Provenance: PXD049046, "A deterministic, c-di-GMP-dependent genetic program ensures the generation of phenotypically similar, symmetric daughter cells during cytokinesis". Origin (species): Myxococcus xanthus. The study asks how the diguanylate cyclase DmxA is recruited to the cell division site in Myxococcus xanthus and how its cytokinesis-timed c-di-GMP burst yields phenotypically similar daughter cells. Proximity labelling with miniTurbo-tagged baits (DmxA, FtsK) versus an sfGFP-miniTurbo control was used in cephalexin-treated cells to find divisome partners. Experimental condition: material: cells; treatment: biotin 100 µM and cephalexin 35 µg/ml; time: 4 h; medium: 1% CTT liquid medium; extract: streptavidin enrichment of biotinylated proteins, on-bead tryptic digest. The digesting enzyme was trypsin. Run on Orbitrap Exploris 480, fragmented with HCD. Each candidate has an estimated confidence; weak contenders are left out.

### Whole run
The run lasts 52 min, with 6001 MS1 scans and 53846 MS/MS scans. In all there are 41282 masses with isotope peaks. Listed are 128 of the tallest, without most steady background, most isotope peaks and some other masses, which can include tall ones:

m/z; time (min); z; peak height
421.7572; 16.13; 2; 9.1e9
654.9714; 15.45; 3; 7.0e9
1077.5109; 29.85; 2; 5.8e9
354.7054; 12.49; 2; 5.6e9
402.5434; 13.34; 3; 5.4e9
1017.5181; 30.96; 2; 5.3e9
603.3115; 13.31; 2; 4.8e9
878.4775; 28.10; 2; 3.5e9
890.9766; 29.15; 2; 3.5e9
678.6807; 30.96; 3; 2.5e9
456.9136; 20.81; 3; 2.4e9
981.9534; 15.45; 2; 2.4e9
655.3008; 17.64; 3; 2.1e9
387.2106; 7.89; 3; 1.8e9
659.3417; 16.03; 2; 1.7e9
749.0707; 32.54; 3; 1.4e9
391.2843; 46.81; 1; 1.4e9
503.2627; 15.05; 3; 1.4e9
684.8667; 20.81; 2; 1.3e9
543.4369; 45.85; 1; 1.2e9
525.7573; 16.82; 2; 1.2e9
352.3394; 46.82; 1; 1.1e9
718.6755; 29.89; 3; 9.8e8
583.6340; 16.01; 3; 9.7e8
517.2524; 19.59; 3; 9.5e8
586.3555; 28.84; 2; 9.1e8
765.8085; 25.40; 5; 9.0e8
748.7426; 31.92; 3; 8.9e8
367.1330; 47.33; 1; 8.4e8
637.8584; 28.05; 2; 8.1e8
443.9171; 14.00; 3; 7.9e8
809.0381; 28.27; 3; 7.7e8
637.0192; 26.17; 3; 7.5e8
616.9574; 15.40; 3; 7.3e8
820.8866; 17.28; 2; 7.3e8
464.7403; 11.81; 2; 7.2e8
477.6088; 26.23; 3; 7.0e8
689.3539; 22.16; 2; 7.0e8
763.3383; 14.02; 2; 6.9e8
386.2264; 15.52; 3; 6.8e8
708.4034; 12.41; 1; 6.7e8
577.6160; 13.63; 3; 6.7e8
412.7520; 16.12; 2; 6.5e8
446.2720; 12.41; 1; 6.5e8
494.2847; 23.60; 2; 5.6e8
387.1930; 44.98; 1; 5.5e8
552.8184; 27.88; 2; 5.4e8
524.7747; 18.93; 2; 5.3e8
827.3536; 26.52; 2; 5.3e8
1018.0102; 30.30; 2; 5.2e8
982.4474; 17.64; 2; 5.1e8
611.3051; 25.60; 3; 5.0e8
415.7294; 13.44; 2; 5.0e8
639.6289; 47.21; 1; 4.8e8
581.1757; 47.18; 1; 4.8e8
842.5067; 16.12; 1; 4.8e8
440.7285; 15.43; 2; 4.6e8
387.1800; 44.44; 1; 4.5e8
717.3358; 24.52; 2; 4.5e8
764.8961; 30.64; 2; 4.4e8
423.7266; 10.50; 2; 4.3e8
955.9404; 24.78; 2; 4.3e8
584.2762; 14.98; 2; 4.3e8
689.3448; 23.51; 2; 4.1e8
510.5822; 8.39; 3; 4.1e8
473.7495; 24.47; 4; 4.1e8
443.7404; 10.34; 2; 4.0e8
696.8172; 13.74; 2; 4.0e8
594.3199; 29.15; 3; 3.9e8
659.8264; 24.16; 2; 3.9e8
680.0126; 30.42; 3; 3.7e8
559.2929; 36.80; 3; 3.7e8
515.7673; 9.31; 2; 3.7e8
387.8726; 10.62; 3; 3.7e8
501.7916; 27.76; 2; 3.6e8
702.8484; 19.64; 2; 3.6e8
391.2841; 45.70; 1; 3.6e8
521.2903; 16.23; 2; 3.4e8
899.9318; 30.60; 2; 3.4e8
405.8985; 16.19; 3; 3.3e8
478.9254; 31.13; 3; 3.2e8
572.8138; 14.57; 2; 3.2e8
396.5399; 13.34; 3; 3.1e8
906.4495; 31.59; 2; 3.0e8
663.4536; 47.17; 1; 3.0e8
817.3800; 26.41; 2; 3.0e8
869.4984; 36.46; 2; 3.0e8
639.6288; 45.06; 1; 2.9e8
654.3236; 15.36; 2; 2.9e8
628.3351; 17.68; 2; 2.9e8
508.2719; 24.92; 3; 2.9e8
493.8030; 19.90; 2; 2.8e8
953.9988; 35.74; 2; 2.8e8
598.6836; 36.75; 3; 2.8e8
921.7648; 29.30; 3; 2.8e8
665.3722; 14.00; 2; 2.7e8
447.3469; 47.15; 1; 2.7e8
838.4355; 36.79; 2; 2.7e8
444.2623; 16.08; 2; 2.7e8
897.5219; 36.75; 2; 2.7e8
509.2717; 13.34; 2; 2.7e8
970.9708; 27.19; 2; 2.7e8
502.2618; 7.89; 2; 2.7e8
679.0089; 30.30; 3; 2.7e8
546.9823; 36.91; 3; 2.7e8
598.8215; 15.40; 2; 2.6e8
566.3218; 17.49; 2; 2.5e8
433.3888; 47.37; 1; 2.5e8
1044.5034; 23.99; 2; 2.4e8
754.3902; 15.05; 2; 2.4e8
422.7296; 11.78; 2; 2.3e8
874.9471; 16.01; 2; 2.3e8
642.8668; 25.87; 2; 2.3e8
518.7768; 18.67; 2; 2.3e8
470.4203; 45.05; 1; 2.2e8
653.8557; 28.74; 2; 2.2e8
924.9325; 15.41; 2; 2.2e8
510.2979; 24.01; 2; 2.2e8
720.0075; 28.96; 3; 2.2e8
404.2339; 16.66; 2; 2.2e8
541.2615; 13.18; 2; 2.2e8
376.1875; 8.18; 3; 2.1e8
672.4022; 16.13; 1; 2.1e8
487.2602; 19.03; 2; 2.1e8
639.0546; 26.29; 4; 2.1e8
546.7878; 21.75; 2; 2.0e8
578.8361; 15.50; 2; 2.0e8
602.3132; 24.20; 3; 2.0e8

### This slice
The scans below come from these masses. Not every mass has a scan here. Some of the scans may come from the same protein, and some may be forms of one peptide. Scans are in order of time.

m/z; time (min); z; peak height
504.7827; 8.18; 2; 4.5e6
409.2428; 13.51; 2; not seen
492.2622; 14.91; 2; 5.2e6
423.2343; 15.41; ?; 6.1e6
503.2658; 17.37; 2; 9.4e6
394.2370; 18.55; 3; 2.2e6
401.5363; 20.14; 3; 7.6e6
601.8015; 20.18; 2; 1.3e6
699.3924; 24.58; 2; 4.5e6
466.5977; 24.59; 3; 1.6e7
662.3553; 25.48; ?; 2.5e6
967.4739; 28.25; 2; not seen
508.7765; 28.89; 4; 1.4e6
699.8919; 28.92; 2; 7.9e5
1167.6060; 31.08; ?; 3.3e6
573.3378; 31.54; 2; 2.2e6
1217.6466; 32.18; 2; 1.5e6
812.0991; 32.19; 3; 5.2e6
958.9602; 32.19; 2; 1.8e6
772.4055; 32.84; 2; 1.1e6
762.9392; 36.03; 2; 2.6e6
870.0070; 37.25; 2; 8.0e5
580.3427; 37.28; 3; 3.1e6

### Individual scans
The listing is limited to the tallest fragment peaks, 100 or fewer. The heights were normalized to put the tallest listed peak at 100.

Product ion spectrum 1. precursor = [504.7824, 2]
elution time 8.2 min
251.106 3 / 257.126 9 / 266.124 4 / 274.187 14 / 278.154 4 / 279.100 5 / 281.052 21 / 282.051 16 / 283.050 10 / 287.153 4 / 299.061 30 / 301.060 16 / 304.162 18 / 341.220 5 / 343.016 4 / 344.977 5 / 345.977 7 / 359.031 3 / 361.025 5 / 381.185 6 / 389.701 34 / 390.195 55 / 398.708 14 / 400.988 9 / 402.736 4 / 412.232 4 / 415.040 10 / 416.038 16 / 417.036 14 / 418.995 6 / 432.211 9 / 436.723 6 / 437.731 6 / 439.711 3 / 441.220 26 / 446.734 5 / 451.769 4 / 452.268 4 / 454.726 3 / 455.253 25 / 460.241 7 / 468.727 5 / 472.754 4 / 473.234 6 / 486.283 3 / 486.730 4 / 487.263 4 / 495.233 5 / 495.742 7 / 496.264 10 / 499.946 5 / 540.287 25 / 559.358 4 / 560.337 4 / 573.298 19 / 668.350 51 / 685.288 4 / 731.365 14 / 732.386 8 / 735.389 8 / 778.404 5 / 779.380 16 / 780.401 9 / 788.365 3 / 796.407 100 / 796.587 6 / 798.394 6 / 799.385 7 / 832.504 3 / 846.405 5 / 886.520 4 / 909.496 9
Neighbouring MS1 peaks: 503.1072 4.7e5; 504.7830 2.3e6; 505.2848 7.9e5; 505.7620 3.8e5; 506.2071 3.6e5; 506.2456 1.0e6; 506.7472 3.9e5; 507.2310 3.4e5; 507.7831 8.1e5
Interpretation: VIQQVHER (high)
Protein: Alkaline phosphatase (MXAN_1389, Q1DCH7)
Labelled peaks:
- 304.16: y2
- 441.22: y3
- 540.29: y4
- 668.35: y5
- 796.41: y6
- 398.71: y6^2+
- 909.50: y7
- 455.25: y7^2+
- 341.22: b3
- 778.40: y6-H2O
- 779.38: y6-NH3
- 389.70: y6-H2O^2+
- 390.20: y6-NH3^2+
- 446.73: y7-NH3^2+
- 496.26: p-NH3^2+
- 257.13: int. QQ

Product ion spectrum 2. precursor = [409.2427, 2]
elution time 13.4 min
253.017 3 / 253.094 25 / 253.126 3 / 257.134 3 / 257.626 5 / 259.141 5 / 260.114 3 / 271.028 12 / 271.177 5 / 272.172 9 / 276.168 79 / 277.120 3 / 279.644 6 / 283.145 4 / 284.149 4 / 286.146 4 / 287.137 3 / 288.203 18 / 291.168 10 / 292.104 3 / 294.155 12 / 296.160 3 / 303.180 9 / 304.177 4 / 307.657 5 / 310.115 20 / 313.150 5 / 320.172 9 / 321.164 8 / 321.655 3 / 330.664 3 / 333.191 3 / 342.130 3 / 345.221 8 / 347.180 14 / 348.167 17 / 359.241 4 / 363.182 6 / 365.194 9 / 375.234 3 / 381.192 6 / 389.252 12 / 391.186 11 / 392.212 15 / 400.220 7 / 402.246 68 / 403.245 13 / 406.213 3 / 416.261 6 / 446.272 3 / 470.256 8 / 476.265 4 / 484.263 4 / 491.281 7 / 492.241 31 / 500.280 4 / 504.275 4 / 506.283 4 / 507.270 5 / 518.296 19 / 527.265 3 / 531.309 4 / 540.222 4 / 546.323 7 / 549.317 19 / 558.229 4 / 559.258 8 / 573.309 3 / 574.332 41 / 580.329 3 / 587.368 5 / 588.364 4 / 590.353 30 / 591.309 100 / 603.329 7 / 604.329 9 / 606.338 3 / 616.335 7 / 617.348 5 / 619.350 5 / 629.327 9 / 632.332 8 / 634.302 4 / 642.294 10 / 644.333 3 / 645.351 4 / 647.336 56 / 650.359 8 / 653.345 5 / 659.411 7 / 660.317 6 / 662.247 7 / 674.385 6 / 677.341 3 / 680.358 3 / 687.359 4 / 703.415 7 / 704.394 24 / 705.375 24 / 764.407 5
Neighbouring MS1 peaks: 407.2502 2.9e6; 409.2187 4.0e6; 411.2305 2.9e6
Interpretation: LLVTDTR (fairly high)
Protein: Alkaline phosphatase (MXAN_1389, Q1DCH7)
Labelled peaks:
- 276.17: y2
- 492.24: y4
- 591.31: y5
- 296.16: y5^2+
- 704.39: y6
- 259.14: y2-NH3
- 687.36: y6-NH3
Probably co-isolated: QVHPNTFGVAR, 3+, precursor 409.22. Ions: y3 345.22, b3 365.19, y4 402.25, y5 549.32, y6 650.36, b6 677.34, y7 764.41

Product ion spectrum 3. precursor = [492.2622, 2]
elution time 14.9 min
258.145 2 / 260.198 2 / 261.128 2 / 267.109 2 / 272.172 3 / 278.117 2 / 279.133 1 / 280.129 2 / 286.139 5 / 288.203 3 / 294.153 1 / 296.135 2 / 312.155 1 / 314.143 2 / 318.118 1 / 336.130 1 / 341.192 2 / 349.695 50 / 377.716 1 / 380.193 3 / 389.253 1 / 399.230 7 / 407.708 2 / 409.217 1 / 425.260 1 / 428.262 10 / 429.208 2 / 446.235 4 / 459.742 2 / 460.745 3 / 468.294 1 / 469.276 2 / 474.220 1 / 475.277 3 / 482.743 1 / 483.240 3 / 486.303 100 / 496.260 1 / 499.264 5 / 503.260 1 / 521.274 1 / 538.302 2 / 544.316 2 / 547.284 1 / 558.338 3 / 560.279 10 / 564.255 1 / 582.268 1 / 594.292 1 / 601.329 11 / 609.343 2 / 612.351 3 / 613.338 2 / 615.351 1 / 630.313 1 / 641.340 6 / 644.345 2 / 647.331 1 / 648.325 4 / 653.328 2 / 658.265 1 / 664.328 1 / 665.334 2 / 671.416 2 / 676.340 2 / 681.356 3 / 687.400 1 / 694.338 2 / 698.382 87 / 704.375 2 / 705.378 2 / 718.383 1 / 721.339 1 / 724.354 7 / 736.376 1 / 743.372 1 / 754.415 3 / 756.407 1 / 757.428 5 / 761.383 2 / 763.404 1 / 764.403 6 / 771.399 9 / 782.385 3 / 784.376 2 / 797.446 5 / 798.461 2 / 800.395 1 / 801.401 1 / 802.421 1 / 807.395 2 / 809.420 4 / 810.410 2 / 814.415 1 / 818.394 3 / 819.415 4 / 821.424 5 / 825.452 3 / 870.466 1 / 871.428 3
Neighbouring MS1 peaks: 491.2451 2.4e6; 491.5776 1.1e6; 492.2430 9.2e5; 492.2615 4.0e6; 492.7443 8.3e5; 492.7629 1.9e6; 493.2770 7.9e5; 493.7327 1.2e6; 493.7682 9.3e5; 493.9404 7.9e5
Interpretation: ADVPDPTLR (high)
Protein: Alkaline phosphatase (MXAN_1389, Q1DCH7)
Labelled peaks:
- 288.20: y2
- 389.25: y3
- 486.30: y4
- 601.33: y5
- 698.38: y6
- 349.70: y6^2+
- 797.45: y7
- 399.23: y7^2+
- 286.14: b3
- 468.29: y4-H2O
- 469.28: y4-NH3
- 681.36: y6-NH3
- 258.15: a3
- 312.16: int. DVP

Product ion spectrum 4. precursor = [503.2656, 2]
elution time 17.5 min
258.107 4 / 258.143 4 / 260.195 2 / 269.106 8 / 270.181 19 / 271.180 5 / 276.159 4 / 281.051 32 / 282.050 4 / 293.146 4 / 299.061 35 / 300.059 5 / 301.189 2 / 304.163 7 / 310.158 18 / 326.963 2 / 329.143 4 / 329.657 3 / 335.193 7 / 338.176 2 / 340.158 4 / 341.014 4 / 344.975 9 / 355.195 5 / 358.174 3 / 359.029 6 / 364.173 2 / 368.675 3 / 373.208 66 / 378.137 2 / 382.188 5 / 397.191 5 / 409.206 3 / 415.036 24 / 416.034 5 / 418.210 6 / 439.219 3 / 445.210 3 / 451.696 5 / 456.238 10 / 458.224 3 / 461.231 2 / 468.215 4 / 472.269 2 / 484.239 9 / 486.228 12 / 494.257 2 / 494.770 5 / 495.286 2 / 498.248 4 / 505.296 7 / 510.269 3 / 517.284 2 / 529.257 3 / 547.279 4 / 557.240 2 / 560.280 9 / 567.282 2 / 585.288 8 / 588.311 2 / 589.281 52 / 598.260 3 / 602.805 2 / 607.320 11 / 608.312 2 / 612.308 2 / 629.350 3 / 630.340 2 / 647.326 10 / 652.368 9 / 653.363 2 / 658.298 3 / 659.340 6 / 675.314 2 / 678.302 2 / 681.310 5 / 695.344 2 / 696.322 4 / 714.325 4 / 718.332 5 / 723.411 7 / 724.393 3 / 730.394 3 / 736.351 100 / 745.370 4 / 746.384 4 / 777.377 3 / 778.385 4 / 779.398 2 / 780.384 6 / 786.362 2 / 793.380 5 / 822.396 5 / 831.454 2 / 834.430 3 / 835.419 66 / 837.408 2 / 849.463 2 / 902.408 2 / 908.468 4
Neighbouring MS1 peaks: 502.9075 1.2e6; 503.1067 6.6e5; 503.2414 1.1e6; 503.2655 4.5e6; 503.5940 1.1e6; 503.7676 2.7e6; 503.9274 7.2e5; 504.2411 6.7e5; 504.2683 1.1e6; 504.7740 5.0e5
Interpretation: GIVFSEPEK (high)
Protein: Alkaline phosphatase (MXAN_1389, Q1DCH7)
Labelled peaks:
- 373.21: y3
- 589.28: y5
- 736.35: y6
- 368.68: y6^2+
- 835.42: y7
- 418.21: y7^2+
- 270.18: b3
- 258.14: y2-H2O
- 355.20: y3-H2O
- 484.24: y4-H2O
- 409.21: y7-H2O^2+
- 494.26: p-H2O^2+
Probably co-isolated: AKEEAEQAFSSAIK, 3+, precursor 503.59. Ions: y2 260.20, b4 458.22, y5 505.30, b5 529.26, y6 652.37, b7 786.36

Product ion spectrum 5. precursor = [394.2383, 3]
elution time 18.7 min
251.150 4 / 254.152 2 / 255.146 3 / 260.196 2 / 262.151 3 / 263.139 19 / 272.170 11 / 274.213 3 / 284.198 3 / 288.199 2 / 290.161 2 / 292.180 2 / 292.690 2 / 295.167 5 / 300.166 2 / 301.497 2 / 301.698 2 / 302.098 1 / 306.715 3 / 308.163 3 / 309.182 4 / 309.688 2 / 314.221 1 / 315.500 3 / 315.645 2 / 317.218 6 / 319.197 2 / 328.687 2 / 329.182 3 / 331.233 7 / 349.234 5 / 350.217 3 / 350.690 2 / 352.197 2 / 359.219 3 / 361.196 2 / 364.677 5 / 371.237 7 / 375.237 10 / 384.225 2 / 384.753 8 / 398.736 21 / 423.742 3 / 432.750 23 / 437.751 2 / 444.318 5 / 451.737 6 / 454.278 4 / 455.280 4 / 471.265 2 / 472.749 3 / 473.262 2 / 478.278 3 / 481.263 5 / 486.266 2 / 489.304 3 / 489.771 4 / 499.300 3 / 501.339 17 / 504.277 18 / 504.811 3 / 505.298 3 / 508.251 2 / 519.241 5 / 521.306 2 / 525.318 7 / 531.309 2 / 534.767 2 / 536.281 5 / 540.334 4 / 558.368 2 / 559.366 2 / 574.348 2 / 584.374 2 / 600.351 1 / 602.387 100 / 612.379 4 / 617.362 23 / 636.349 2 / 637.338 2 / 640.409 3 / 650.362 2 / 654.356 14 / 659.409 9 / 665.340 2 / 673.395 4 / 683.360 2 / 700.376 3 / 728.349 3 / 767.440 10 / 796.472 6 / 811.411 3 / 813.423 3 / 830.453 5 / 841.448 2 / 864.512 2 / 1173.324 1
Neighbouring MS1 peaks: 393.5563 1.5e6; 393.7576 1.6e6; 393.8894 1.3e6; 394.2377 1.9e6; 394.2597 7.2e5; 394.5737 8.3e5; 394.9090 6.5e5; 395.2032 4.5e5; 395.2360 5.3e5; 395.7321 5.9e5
Interpretation: TAVIHGIGLTAK (high)
Protein: Amidohydrolase family protein (HNV28_31570, A0A7Y4IP80)
Labelled peaks:
- 319.20: y3
- 489.30: y5
- 602.39: y6
- 301.70: y6^2+
- 659.41: y7
- 796.47: y8
- 398.74: y8^2+
- 455.28: y9^2+
- 504.81: y10^2+
- 540.33: y11^2+
- 584.37: y6-H2O
- 292.69: y6-H2O^2+
- 254.15: b3-H2O
- 284.20: int. AVI
- 350.22: int. VIH
Probably co-isolated: LTHPSFQVPR, 3+, precursor 394.55. Ions: y2 272.17, b3 352.20, y3 371.24, y4 499.30, b5 536.28, b7 811.41, y7 830.45

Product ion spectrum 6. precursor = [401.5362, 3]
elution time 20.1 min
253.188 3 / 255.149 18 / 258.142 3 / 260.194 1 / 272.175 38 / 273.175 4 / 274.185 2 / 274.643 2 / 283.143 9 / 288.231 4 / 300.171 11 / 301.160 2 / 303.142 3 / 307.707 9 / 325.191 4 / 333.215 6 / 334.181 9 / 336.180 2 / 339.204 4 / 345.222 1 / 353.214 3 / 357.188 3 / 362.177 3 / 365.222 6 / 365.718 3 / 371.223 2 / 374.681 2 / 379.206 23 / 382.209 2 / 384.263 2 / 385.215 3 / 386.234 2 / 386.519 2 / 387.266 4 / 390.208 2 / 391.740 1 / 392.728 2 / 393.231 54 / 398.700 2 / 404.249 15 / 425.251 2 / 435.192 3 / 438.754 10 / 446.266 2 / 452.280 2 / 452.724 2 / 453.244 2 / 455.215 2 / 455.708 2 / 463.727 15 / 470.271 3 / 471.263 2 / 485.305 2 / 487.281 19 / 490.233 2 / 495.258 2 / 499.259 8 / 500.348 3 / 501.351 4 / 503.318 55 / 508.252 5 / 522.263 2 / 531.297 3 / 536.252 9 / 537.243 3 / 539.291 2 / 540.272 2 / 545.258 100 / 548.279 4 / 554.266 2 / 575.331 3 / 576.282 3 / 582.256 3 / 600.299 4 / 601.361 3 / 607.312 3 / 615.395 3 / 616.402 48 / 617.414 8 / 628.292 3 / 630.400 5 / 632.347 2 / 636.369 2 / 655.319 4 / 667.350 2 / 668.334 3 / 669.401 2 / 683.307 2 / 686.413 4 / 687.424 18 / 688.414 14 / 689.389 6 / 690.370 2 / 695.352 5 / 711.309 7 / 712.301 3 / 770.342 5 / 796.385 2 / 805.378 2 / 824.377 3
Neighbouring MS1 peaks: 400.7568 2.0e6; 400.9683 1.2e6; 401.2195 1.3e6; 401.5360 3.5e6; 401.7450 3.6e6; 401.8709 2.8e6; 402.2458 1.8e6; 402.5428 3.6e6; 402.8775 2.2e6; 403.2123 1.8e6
Interpretation: IYRDFEFGR (high)
Protein: Alkaline phosphatase (MXAN_1389, Q1DCH7)
Labelled peaks:
- 379.21: y3
- 508.25: y4
- 655.32: y5
- 770.34: y6
- 463.73: y7^2+
- 545.26: y8^2+
- 548.28: b4
- 274.64: b4^2+
- 695.35: b5
- 362.18: y3-NH3
- 490.23: y4-H2O
- 455.22: y7-NH3^2+
- 536.25: y8-H2O^2+
- 667.35: a5
Probably co-isolated: WLVASVK, 2+, precursor 401.74. Ions: b2 300.17, y3 333.22, y4 404.25, y5 503.32, y6 616.40

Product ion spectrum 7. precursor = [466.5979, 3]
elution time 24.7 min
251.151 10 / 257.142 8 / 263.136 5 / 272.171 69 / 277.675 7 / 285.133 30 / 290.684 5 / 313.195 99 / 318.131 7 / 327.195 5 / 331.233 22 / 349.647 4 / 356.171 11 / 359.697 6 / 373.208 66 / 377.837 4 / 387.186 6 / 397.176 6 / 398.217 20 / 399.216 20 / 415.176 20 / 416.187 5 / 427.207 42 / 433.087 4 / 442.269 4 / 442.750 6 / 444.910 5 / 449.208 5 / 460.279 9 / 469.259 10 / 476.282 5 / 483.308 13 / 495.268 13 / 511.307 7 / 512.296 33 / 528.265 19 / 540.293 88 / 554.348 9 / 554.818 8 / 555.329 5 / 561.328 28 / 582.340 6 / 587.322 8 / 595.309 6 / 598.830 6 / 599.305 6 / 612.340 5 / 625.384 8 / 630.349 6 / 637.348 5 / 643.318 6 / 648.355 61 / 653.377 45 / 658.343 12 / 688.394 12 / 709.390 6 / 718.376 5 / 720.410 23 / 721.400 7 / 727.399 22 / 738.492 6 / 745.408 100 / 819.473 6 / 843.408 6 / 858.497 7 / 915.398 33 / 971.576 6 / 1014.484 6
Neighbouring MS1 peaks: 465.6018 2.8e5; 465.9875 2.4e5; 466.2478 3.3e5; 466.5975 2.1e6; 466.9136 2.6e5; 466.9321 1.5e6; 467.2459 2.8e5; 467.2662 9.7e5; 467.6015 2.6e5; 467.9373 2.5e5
Interpretation: AAFHLIPSTEIAK (high)
Protein: Alkaline phosphatase (MXAN_1389, Q1DCH7)
Labelled peaks:
- 331.23: y3
- 460.28: y4
- 561.33: y5
- 648.36: y6
- 745.41: y7
- 373.21: y7^2+
- 858.50: y8
- 971.58: y9
- 554.82: y10^2+
- 427.21: b4
- 540.29: b5
- 653.38: b6
- 327.20: b6^2+
- 442.27: y4-H2O
- 630.35: y6-H2O
- 727.40: y7-H2O
- 399.22: a4
- 512.30: a5
- 625.38: a6
- 251.15: int. HL
- 257.14: int. FH-CO
- 285.13: int. FH
- 318.13: int. STE
- 356.17: int. AFH
- 398.22: int. FHL
- 469.26: int. AFHL
- 528.27: int. PSTEI
- 599.31: int. PSTEIA

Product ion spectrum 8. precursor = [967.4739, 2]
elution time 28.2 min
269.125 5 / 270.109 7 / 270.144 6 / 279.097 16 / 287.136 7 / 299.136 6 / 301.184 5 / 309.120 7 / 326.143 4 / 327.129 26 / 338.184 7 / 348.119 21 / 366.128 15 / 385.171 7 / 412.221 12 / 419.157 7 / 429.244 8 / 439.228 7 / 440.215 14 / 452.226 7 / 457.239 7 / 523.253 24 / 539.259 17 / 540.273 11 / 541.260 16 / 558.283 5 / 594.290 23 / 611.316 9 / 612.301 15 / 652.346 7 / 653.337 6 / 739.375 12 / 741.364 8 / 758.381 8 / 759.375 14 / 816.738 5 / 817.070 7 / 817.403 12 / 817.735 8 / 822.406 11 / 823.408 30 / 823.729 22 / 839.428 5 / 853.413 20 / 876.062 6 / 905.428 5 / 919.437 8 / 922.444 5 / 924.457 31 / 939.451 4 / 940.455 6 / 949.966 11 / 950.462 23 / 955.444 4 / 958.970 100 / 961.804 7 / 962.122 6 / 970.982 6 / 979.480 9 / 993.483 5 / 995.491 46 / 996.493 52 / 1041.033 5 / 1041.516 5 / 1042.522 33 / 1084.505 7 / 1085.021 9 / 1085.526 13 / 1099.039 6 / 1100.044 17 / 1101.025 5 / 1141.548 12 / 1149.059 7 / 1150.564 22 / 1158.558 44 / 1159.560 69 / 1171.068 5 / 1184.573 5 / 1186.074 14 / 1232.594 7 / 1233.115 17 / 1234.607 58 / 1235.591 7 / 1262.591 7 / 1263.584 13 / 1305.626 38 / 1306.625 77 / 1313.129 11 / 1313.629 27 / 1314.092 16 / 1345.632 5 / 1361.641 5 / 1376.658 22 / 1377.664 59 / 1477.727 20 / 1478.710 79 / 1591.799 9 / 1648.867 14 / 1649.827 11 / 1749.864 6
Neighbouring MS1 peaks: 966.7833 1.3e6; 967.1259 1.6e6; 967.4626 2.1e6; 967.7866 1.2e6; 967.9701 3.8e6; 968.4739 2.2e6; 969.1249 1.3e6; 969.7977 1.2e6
Interpretation: QGTGLTAFYAANSLSNYR (high)
Protein: Alkaline phosphatase (MXAN_1389, Q1DCH7)
Labelled peaks:
- 338.18: y2
- 452.23: y3
- 539.26: y4
- 652.35: y5
- 739.38: y6
- 853.41: y7
- 924.46: y8
- 995.49: y9
- 1158.56: y10
- 1305.63: y11
- 1376.66: y12
- 1477.73: y13
- 287.14: b3
- 457.24: b5
- 558.28: b6
- 939.45: b9
- 269.13: b3-H2O
- 270.11: b3-NH3
- 326.14: b4-H2O
- 327.13: b4-NH3
- 439.23: b5-H2O
- 440.22: b5-NH3
- 540.27: b6-H2O
- 541.26: b6-NH3
- 611.32: b7-H2O
- 612.30: b7-NH3
- 758.38: b8-H2O
- 759.38: b8-NH3
- 922.44: b9-NH3
- 993.48: b10-NH3
- 429.24: a5
- 958.97: p-NH3^2+
- 996.49: y9 isotope

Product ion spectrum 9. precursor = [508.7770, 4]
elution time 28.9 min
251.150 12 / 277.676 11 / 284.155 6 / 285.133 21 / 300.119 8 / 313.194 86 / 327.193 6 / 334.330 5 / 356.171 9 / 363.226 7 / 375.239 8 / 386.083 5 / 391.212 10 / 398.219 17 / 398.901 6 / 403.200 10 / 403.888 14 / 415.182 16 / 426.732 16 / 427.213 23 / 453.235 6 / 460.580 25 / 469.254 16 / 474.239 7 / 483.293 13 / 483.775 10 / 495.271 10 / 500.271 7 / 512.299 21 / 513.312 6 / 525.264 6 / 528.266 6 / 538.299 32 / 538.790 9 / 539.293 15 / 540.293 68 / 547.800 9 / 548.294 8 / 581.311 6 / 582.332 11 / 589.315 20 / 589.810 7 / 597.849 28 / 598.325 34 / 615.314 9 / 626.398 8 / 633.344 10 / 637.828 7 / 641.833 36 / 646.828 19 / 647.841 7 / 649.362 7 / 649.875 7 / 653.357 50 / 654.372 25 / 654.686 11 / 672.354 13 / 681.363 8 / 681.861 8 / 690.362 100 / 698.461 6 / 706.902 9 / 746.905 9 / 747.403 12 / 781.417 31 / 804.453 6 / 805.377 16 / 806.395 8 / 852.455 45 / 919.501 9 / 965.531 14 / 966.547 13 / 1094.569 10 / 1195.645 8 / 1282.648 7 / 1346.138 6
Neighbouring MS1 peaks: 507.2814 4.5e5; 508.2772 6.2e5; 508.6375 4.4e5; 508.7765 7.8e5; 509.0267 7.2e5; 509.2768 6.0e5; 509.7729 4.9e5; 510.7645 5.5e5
Relative to scan 7, the neutral mass is about 634.31 Da heavier. The peaks in common include scan 7's b4, b5 and b6^2+. Moved by the same mass, divided by the ion's charge: scan 7's y3 to 965.53 (y8 here), y4 to 1094.57 (y9 here), y5 to 1195.65 (y10 here), y6 to 1282.65 (y11 here), y7^2+ to 690.36 (y12^2+ here).
Interpretation: AAFHLIPSTEIAKDYSLR (high)
Protein: Alkaline phosphatase (MXAN_1389, Q1DCH7)
Labelled peaks:
- 375.24: y3
- 538.30: y4
- 781.42: y6
- 391.21: y6^2+
- 852.46: y7
- 426.73: y7^2+
- 965.53: y8
- 1094.57: y9
- 547.80: y9^2+
- 1195.65: y10
- 598.33: y10^2+
- 1282.65: y11
- 641.83: y11^2+
- 690.36: y12^2+
- 460.58: y12^3+
- 746.91: y13^2+
- 427.21: b4
- 540.29: b5
- 327.19: b6^2+
- 538.79: y9-H2O^2+
- 589.32: y10-H2O^2+
- 589.81: y10-NH3^2+
- 681.36: y12-H2O^2+
- 525.26: b10-H2O^2+
- 681.86: b13-NH3^2+
- 512.30: a5
- 251.15: int. HL
- 285.13: int. FH
- 356.17: int. AFH
- 398.22: int. FHL
- 415.18: int. PSTE
- 469.25: int. AFHL
- 528.27: int. PSTEI
- 747.40: y13^2+ isotope

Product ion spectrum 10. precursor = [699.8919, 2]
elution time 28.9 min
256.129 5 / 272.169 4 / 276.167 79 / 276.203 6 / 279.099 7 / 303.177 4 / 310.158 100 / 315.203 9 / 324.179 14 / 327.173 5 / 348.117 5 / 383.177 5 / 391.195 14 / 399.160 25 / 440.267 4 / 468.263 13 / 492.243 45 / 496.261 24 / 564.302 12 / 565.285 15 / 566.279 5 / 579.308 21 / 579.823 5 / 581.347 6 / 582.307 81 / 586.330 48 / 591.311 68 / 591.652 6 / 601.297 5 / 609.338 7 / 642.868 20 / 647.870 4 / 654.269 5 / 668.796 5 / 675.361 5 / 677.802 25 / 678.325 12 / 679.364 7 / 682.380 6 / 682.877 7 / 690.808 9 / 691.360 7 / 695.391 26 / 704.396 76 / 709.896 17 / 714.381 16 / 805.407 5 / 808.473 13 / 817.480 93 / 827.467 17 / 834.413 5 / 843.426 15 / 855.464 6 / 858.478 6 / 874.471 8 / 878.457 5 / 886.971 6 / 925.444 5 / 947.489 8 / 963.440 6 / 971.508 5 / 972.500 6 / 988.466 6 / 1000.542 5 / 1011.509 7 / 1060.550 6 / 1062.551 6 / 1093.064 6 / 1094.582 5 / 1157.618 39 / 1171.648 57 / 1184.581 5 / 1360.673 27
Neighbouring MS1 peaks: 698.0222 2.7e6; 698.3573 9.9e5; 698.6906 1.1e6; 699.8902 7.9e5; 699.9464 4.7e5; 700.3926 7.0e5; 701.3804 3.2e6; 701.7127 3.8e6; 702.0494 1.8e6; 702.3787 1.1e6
Relative to scan 2, this peptide measures about 581.30 Da heavier. Shared peaks include that scan's y2, y4, y5 and y6.
Interpretation: NLK[+226.0776]LLVTDTR (fairly high)
Protein: Alkaline phosphatase (MXAN_1389, Q1DCH7)
Labelled peaks:
- 276.17: y2
- 391.20: y3
- 492.24: y4
- 591.31: y5
- 704.40: y6
- 817.48: y7
- 1171.65: y8
- 586.33: y8^2+
- 642.87: y9^2+
- 582.31: b3
- 695.39: b4
- 808.47: b5
- 564.30: b3-H2O
- 565.29: b3-NH3
- 440.27: int. LK[+226.0776]-CO
- 468.26: int. LK[+226.0776]
- 581.35: int. LK[+226.0776]L

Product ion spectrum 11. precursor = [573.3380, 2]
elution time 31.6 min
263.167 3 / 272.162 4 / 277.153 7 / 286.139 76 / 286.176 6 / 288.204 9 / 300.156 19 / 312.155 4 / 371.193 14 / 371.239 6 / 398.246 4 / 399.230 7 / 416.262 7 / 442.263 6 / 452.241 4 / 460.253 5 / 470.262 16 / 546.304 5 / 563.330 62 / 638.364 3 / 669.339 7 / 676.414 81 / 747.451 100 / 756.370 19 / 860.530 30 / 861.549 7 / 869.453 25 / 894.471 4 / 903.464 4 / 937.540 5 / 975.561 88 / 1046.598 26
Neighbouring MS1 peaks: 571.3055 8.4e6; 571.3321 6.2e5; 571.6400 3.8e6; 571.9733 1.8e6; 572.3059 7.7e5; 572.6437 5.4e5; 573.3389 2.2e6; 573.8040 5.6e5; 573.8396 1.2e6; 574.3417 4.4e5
Interpretation: VADLAIFQLR (high)
Protein: Amidohydrolase family protein (HNV28_31570, A0A7Y4IP80)
Labelled peaks:
- 288.20: y2
- 416.26: y3
- 563.33: y4
- 676.41: y5
- 747.45: y6
- 860.53: y7
- 975.56: y8
- 1046.60: y9
- 286.14: b3
- 470.26: b5
- 546.30: y4-NH3
- 442.26: a5
- 300.16: int. ADL
- 371.19: int. ADLA
- 460.25: int. AIFQ

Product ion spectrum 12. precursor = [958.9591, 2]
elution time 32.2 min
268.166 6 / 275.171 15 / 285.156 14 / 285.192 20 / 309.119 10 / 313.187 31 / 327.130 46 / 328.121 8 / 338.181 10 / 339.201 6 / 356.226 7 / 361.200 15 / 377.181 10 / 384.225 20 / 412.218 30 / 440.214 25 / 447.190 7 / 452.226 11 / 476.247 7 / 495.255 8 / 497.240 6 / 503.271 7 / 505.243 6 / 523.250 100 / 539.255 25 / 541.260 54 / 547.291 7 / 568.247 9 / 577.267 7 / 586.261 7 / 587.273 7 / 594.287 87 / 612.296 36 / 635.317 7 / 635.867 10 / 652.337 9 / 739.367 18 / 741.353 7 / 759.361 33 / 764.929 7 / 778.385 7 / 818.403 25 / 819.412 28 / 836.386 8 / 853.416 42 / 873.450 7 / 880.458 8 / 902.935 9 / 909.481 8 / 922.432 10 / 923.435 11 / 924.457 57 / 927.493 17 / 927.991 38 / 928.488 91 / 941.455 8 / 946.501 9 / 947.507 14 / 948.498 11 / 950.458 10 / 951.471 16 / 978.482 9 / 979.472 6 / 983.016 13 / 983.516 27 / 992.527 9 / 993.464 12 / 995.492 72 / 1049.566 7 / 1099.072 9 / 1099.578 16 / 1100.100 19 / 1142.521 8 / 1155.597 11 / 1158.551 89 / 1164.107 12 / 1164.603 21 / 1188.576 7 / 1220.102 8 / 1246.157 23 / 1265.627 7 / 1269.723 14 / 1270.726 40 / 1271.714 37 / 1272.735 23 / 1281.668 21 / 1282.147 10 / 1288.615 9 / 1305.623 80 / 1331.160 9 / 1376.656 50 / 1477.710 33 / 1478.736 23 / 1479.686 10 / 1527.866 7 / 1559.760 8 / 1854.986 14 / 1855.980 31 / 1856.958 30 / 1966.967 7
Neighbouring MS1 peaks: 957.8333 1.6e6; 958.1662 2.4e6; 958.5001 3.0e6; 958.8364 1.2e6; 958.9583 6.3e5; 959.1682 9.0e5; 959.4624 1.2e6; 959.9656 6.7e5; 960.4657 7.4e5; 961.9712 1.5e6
Compared with scan 8, this peptide measures about 17.03 Da lighter. The peaks in common include scan 8's y6, y7, y8, y9, y10, y11, y12 and y13. Moved by the same mass: that scan's b5 to 440.21, b6 to 541.26, b9 to 922.43.
Interpretation: [-17.0265]-QGTGLTAFYAANSLSNYR (high)
Protein: Alkaline phosphatase (MXAN_1389, Q1DCH7)
Labelled peaks:
- 338.18: y2
- 452.23: y3
- 539.26: y4
- 652.34: y5
- 739.37: y6
- 853.42: y7
- 924.46: y8
- 995.49: y9
- 1158.55: y10
- 1305.62: y11
- 1376.66: y12
- 1477.71: y13
- 327.13: b4
- 440.21: b5
- 541.26: b6
- 612.30: b7
- 759.36: b8
- 922.43: b9
- 993.46: b10
- 635.32: y5-NH3
- 836.39: y7-NH3
- 1288.62: y11-NH3
- 309.12: b4-H2O
- 523.25: b6-H2O
- 594.29: b7-H2O
- 741.35: b8-H2O
- 412.22: a5
- 950.46: p-NH3^2+
- 923.44: b9 isotope
Probably co-isolated: AAAVAYETLQPDDGSLPLLKPMSEVAGK, 3+, precursor 957.83. Ions: y3 275.17, b4 313.19, b5 384.23, y8 818.40, y9 946.50, y12 1269.72

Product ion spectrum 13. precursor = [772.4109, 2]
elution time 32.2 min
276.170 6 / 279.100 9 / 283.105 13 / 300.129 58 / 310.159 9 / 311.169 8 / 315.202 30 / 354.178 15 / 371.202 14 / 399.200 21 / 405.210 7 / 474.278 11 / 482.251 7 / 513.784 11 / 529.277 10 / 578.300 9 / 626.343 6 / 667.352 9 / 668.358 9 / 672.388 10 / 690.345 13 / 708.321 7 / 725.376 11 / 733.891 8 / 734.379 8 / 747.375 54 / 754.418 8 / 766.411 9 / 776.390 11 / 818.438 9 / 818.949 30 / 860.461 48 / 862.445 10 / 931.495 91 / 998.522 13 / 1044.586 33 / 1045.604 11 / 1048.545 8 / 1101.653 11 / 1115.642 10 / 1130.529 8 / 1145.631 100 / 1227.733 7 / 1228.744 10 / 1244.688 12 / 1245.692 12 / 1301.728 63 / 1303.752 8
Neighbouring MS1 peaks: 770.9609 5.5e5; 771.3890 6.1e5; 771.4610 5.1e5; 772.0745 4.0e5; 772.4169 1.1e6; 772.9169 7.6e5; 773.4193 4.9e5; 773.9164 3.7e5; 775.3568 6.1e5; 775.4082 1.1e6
Interpretation: NQGVTIALGTDWLR (fairly high)
Protein: Amidohydrolase family protein (HNV28_31570, A0A7Y4IP80)
Labelled peaks:
- 474.28: y3
- 690.35: y5
- 747.38: y6
- 860.46: y7
- 931.50: y8
- 1044.59: y9
- 1145.63: y10
- 1244.69: y11
- 1301.73: y12
- 300.13: b3
- 399.20: b4
- 513.78: y9-H2O^2+
- 283.11: b3-NH3
- 667.35: b7-NH3
- 371.20: a4
- 1245.69: y11 isotope

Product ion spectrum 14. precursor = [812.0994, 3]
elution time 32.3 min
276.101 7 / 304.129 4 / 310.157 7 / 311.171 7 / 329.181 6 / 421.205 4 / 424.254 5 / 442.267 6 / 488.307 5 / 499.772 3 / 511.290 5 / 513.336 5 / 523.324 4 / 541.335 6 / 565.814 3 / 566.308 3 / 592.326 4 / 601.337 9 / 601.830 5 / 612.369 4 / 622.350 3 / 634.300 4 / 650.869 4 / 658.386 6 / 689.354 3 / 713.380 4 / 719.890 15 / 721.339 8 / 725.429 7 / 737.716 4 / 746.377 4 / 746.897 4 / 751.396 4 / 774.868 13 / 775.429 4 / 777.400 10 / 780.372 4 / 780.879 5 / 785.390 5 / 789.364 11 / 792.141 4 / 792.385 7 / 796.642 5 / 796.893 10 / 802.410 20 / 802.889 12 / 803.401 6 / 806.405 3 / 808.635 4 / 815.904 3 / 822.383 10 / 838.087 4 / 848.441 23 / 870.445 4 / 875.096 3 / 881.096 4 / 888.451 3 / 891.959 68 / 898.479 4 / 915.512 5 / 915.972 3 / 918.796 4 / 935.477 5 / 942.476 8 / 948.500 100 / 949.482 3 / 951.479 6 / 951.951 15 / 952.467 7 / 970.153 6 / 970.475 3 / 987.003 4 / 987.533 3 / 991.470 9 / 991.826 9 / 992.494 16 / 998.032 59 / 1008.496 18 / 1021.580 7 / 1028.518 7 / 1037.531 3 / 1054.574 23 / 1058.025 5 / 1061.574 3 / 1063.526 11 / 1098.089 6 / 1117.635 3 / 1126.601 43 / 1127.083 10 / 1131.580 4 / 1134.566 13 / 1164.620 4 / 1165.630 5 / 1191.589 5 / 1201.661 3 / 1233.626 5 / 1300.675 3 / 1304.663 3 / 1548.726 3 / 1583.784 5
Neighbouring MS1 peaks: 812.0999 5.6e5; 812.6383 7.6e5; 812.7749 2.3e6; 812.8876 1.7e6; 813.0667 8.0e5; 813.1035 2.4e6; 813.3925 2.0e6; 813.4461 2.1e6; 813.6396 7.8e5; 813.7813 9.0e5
Interpretation: QILTGVYVQQAVAAGLTSGEATEK (fairly high)
Protein: Alkaline phosphatase (MXAN_1389, Q1DCH7)
Labelled peaks:
- 634.30: y6
- 721.34: y7
- 822.38: y8
- 935.48: y9
- 992.49: y10
- 1063.53: y11
- 1134.57: y12
- 1233.63: y13
- 1304.66: y14
- 612.37: b6
- 775.43: b7
- 1201.66: b11
Probably co-isolated: ALGSLVLSAADANRVPAGDALAVER, 3+, precursor 812.78. Ions: b4 329.18, b5 442.27, b6 541.34, y6 658.39

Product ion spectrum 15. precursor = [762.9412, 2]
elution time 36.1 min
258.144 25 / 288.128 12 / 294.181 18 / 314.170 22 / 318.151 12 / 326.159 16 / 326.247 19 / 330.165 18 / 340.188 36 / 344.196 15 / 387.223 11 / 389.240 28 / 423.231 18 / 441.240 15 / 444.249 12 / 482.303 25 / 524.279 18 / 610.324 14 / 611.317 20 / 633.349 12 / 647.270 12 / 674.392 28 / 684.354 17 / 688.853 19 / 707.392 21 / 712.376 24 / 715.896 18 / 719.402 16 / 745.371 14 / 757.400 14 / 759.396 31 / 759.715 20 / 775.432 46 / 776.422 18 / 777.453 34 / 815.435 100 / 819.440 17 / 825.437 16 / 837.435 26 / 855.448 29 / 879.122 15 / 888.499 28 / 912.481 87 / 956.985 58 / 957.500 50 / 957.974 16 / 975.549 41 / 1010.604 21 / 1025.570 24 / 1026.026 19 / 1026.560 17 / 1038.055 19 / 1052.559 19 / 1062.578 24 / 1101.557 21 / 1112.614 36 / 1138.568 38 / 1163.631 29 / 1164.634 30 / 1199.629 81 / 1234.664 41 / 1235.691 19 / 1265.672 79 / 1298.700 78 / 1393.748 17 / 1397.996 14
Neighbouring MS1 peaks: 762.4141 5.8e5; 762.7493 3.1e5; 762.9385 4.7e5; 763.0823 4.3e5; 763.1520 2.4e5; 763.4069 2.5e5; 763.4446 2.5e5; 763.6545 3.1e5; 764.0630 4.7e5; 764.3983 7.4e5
Interpretation: IIVSSISLTSMVFK (high)
Protein: Alkaline phosphatase (MXAN_1389, Q1DCH7)
Labelled peaks:
- 294.18: y2
- 611.32: y5
- 712.38: y6
- 912.48: y8
- 1025.57: y9
- 1112.61: y10
- 1199.63: y11
- 1298.70: y12
- 326.25: b3
- 1393.75: y13-H2O
- 482.30: b5-H2O
- 318.15: int. SMV
- 387.22: int. IVSS
Probably co-isolated: LAEPELTTPVATSSLTWVLEK, 3+, precursor 762.41. Ions: b3 314.17, y3 389.24, y5 674.39, y6 775.43, b8 855.45, y8 975.55, y9 1062.58, y10 1163.63, y11 1234.66

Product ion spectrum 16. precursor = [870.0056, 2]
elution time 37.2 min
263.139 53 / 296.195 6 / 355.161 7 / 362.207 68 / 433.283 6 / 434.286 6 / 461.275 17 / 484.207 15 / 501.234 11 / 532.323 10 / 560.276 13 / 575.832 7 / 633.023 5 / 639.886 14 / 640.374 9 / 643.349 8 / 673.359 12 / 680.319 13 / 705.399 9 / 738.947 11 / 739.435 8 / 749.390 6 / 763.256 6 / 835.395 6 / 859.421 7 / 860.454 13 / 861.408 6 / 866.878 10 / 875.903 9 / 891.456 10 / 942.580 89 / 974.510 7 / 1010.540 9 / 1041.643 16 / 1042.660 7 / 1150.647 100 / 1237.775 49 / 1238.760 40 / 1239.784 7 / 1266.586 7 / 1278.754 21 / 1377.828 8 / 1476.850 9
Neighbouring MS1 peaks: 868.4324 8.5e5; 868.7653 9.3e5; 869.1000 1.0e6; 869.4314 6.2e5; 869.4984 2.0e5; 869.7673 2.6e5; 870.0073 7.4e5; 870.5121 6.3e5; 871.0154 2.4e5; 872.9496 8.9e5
Interpretation: YVVVKPIFDLYAAIK (fairly high)
Protein: Alkaline phosphatase (MXAN_1389, Q1DCH7)
Labelled peaks:
- 1150.65: y10
- 575.83: y10^2+
- 1278.75: y11
- 639.89: y11^2+
- 1377.83: y12
- 738.95: y13^2+
- 263.14: b2
- 362.21: b3
- 461.28: b4
- 433.28: a4
- 749.39: int. PIFDLY
Probably co-isolated: VSEANPVVPTLVPLFR, 2+, precursor 869.50. Ions: b5 501.23, y4 532.32, y8 942.58, y9 1041.64, y11 1237.78

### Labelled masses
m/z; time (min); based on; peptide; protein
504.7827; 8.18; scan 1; VIQQVHER; Alkaline phosphatase (Q1DCH7)
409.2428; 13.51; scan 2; LLVTDTR; Alkaline phosphatase (Q1DCH7)
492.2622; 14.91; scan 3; ADVPDPTLR; Alkaline phosphatase (Q1DCH7)
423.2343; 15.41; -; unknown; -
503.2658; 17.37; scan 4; GIVFSEPEK; Alkaline phosphatase (Q1DCH7)
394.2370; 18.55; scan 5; TAVIHGIGLTAK; Amidohydrolase family protein (A0A7Y4IP80)
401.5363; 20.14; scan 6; IYRDFEFGR; Alkaline phosphatase (Q1DCH7)
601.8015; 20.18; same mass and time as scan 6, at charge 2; IYRDFEFGR; Alkaline phosphatase (Q1DCH7)
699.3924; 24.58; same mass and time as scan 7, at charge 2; AAFHLIPSTEIAK; Alkaline phosphatase (Q1DCH7)
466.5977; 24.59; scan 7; AAFHLIPSTEIAK; Alkaline phosphatase (Q1DCH7)
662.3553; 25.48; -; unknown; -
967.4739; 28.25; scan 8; QGTGLTAFYAANSLSNYR; Alkaline phosphatase (Q1DCH7)
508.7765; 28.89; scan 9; AAFHLIPSTEIAKDYSLR; Alkaline phosphatase (Q1DCH7)
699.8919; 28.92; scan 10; NLK[+226.0776]LLVTDTR; Alkaline phosphatase (Q1DCH7)
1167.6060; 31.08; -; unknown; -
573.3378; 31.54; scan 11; VADLAIFQLR; Amidohydrolase family protein (A0A7Y4IP80)
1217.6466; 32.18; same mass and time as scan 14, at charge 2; QILTGVYVQQAVAAGLTSGEATEK; Alkaline phosphatase (Q1DCH7)
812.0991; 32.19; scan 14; QILTGVYVQQAVAAGLTSGEATEK; Alkaline phosphatase (Q1DCH7)
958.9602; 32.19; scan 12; [-17.0265]-QGTGLTAFYAANSLSNYR; Alkaline phosphatase (Q1DCH7)
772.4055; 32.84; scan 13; NQGVTIALGTDWLR; Amidohydrolase family protein (A0A7Y4IP80)
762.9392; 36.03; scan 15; IIVSSISLTSMVFK; Alkaline phosphatase (Q1DCH7)
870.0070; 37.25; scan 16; YVVVKPIFDLYAAIK; Alkaline phosphatase (Q1DCH7)
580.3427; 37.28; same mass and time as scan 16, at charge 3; YVVVKPIFDLYAAIK; Alkaline phosphatase (Q1DCH7)

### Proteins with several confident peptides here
- Scans 1, 2, 3, 4, 6, 7, 8, 9, 10, 12, 14, 15 and 16: 12 peptides of Alkaline phosphatase (MXAN_1389, Q1DCH7). These scans cover residues 224-232, 236-253, 264-271, 342-360, 419-442, 505-519, 551-564, 569-577 and 700-717 of its 741 residues.
- Scans 5, 11 and 13: 3 peptides of Amidohydrolase family protein (HNV28_31570, A0A7Y4IP80). These scans cover residues 347-358, 392-405 and 461-470 of its 1500 residues.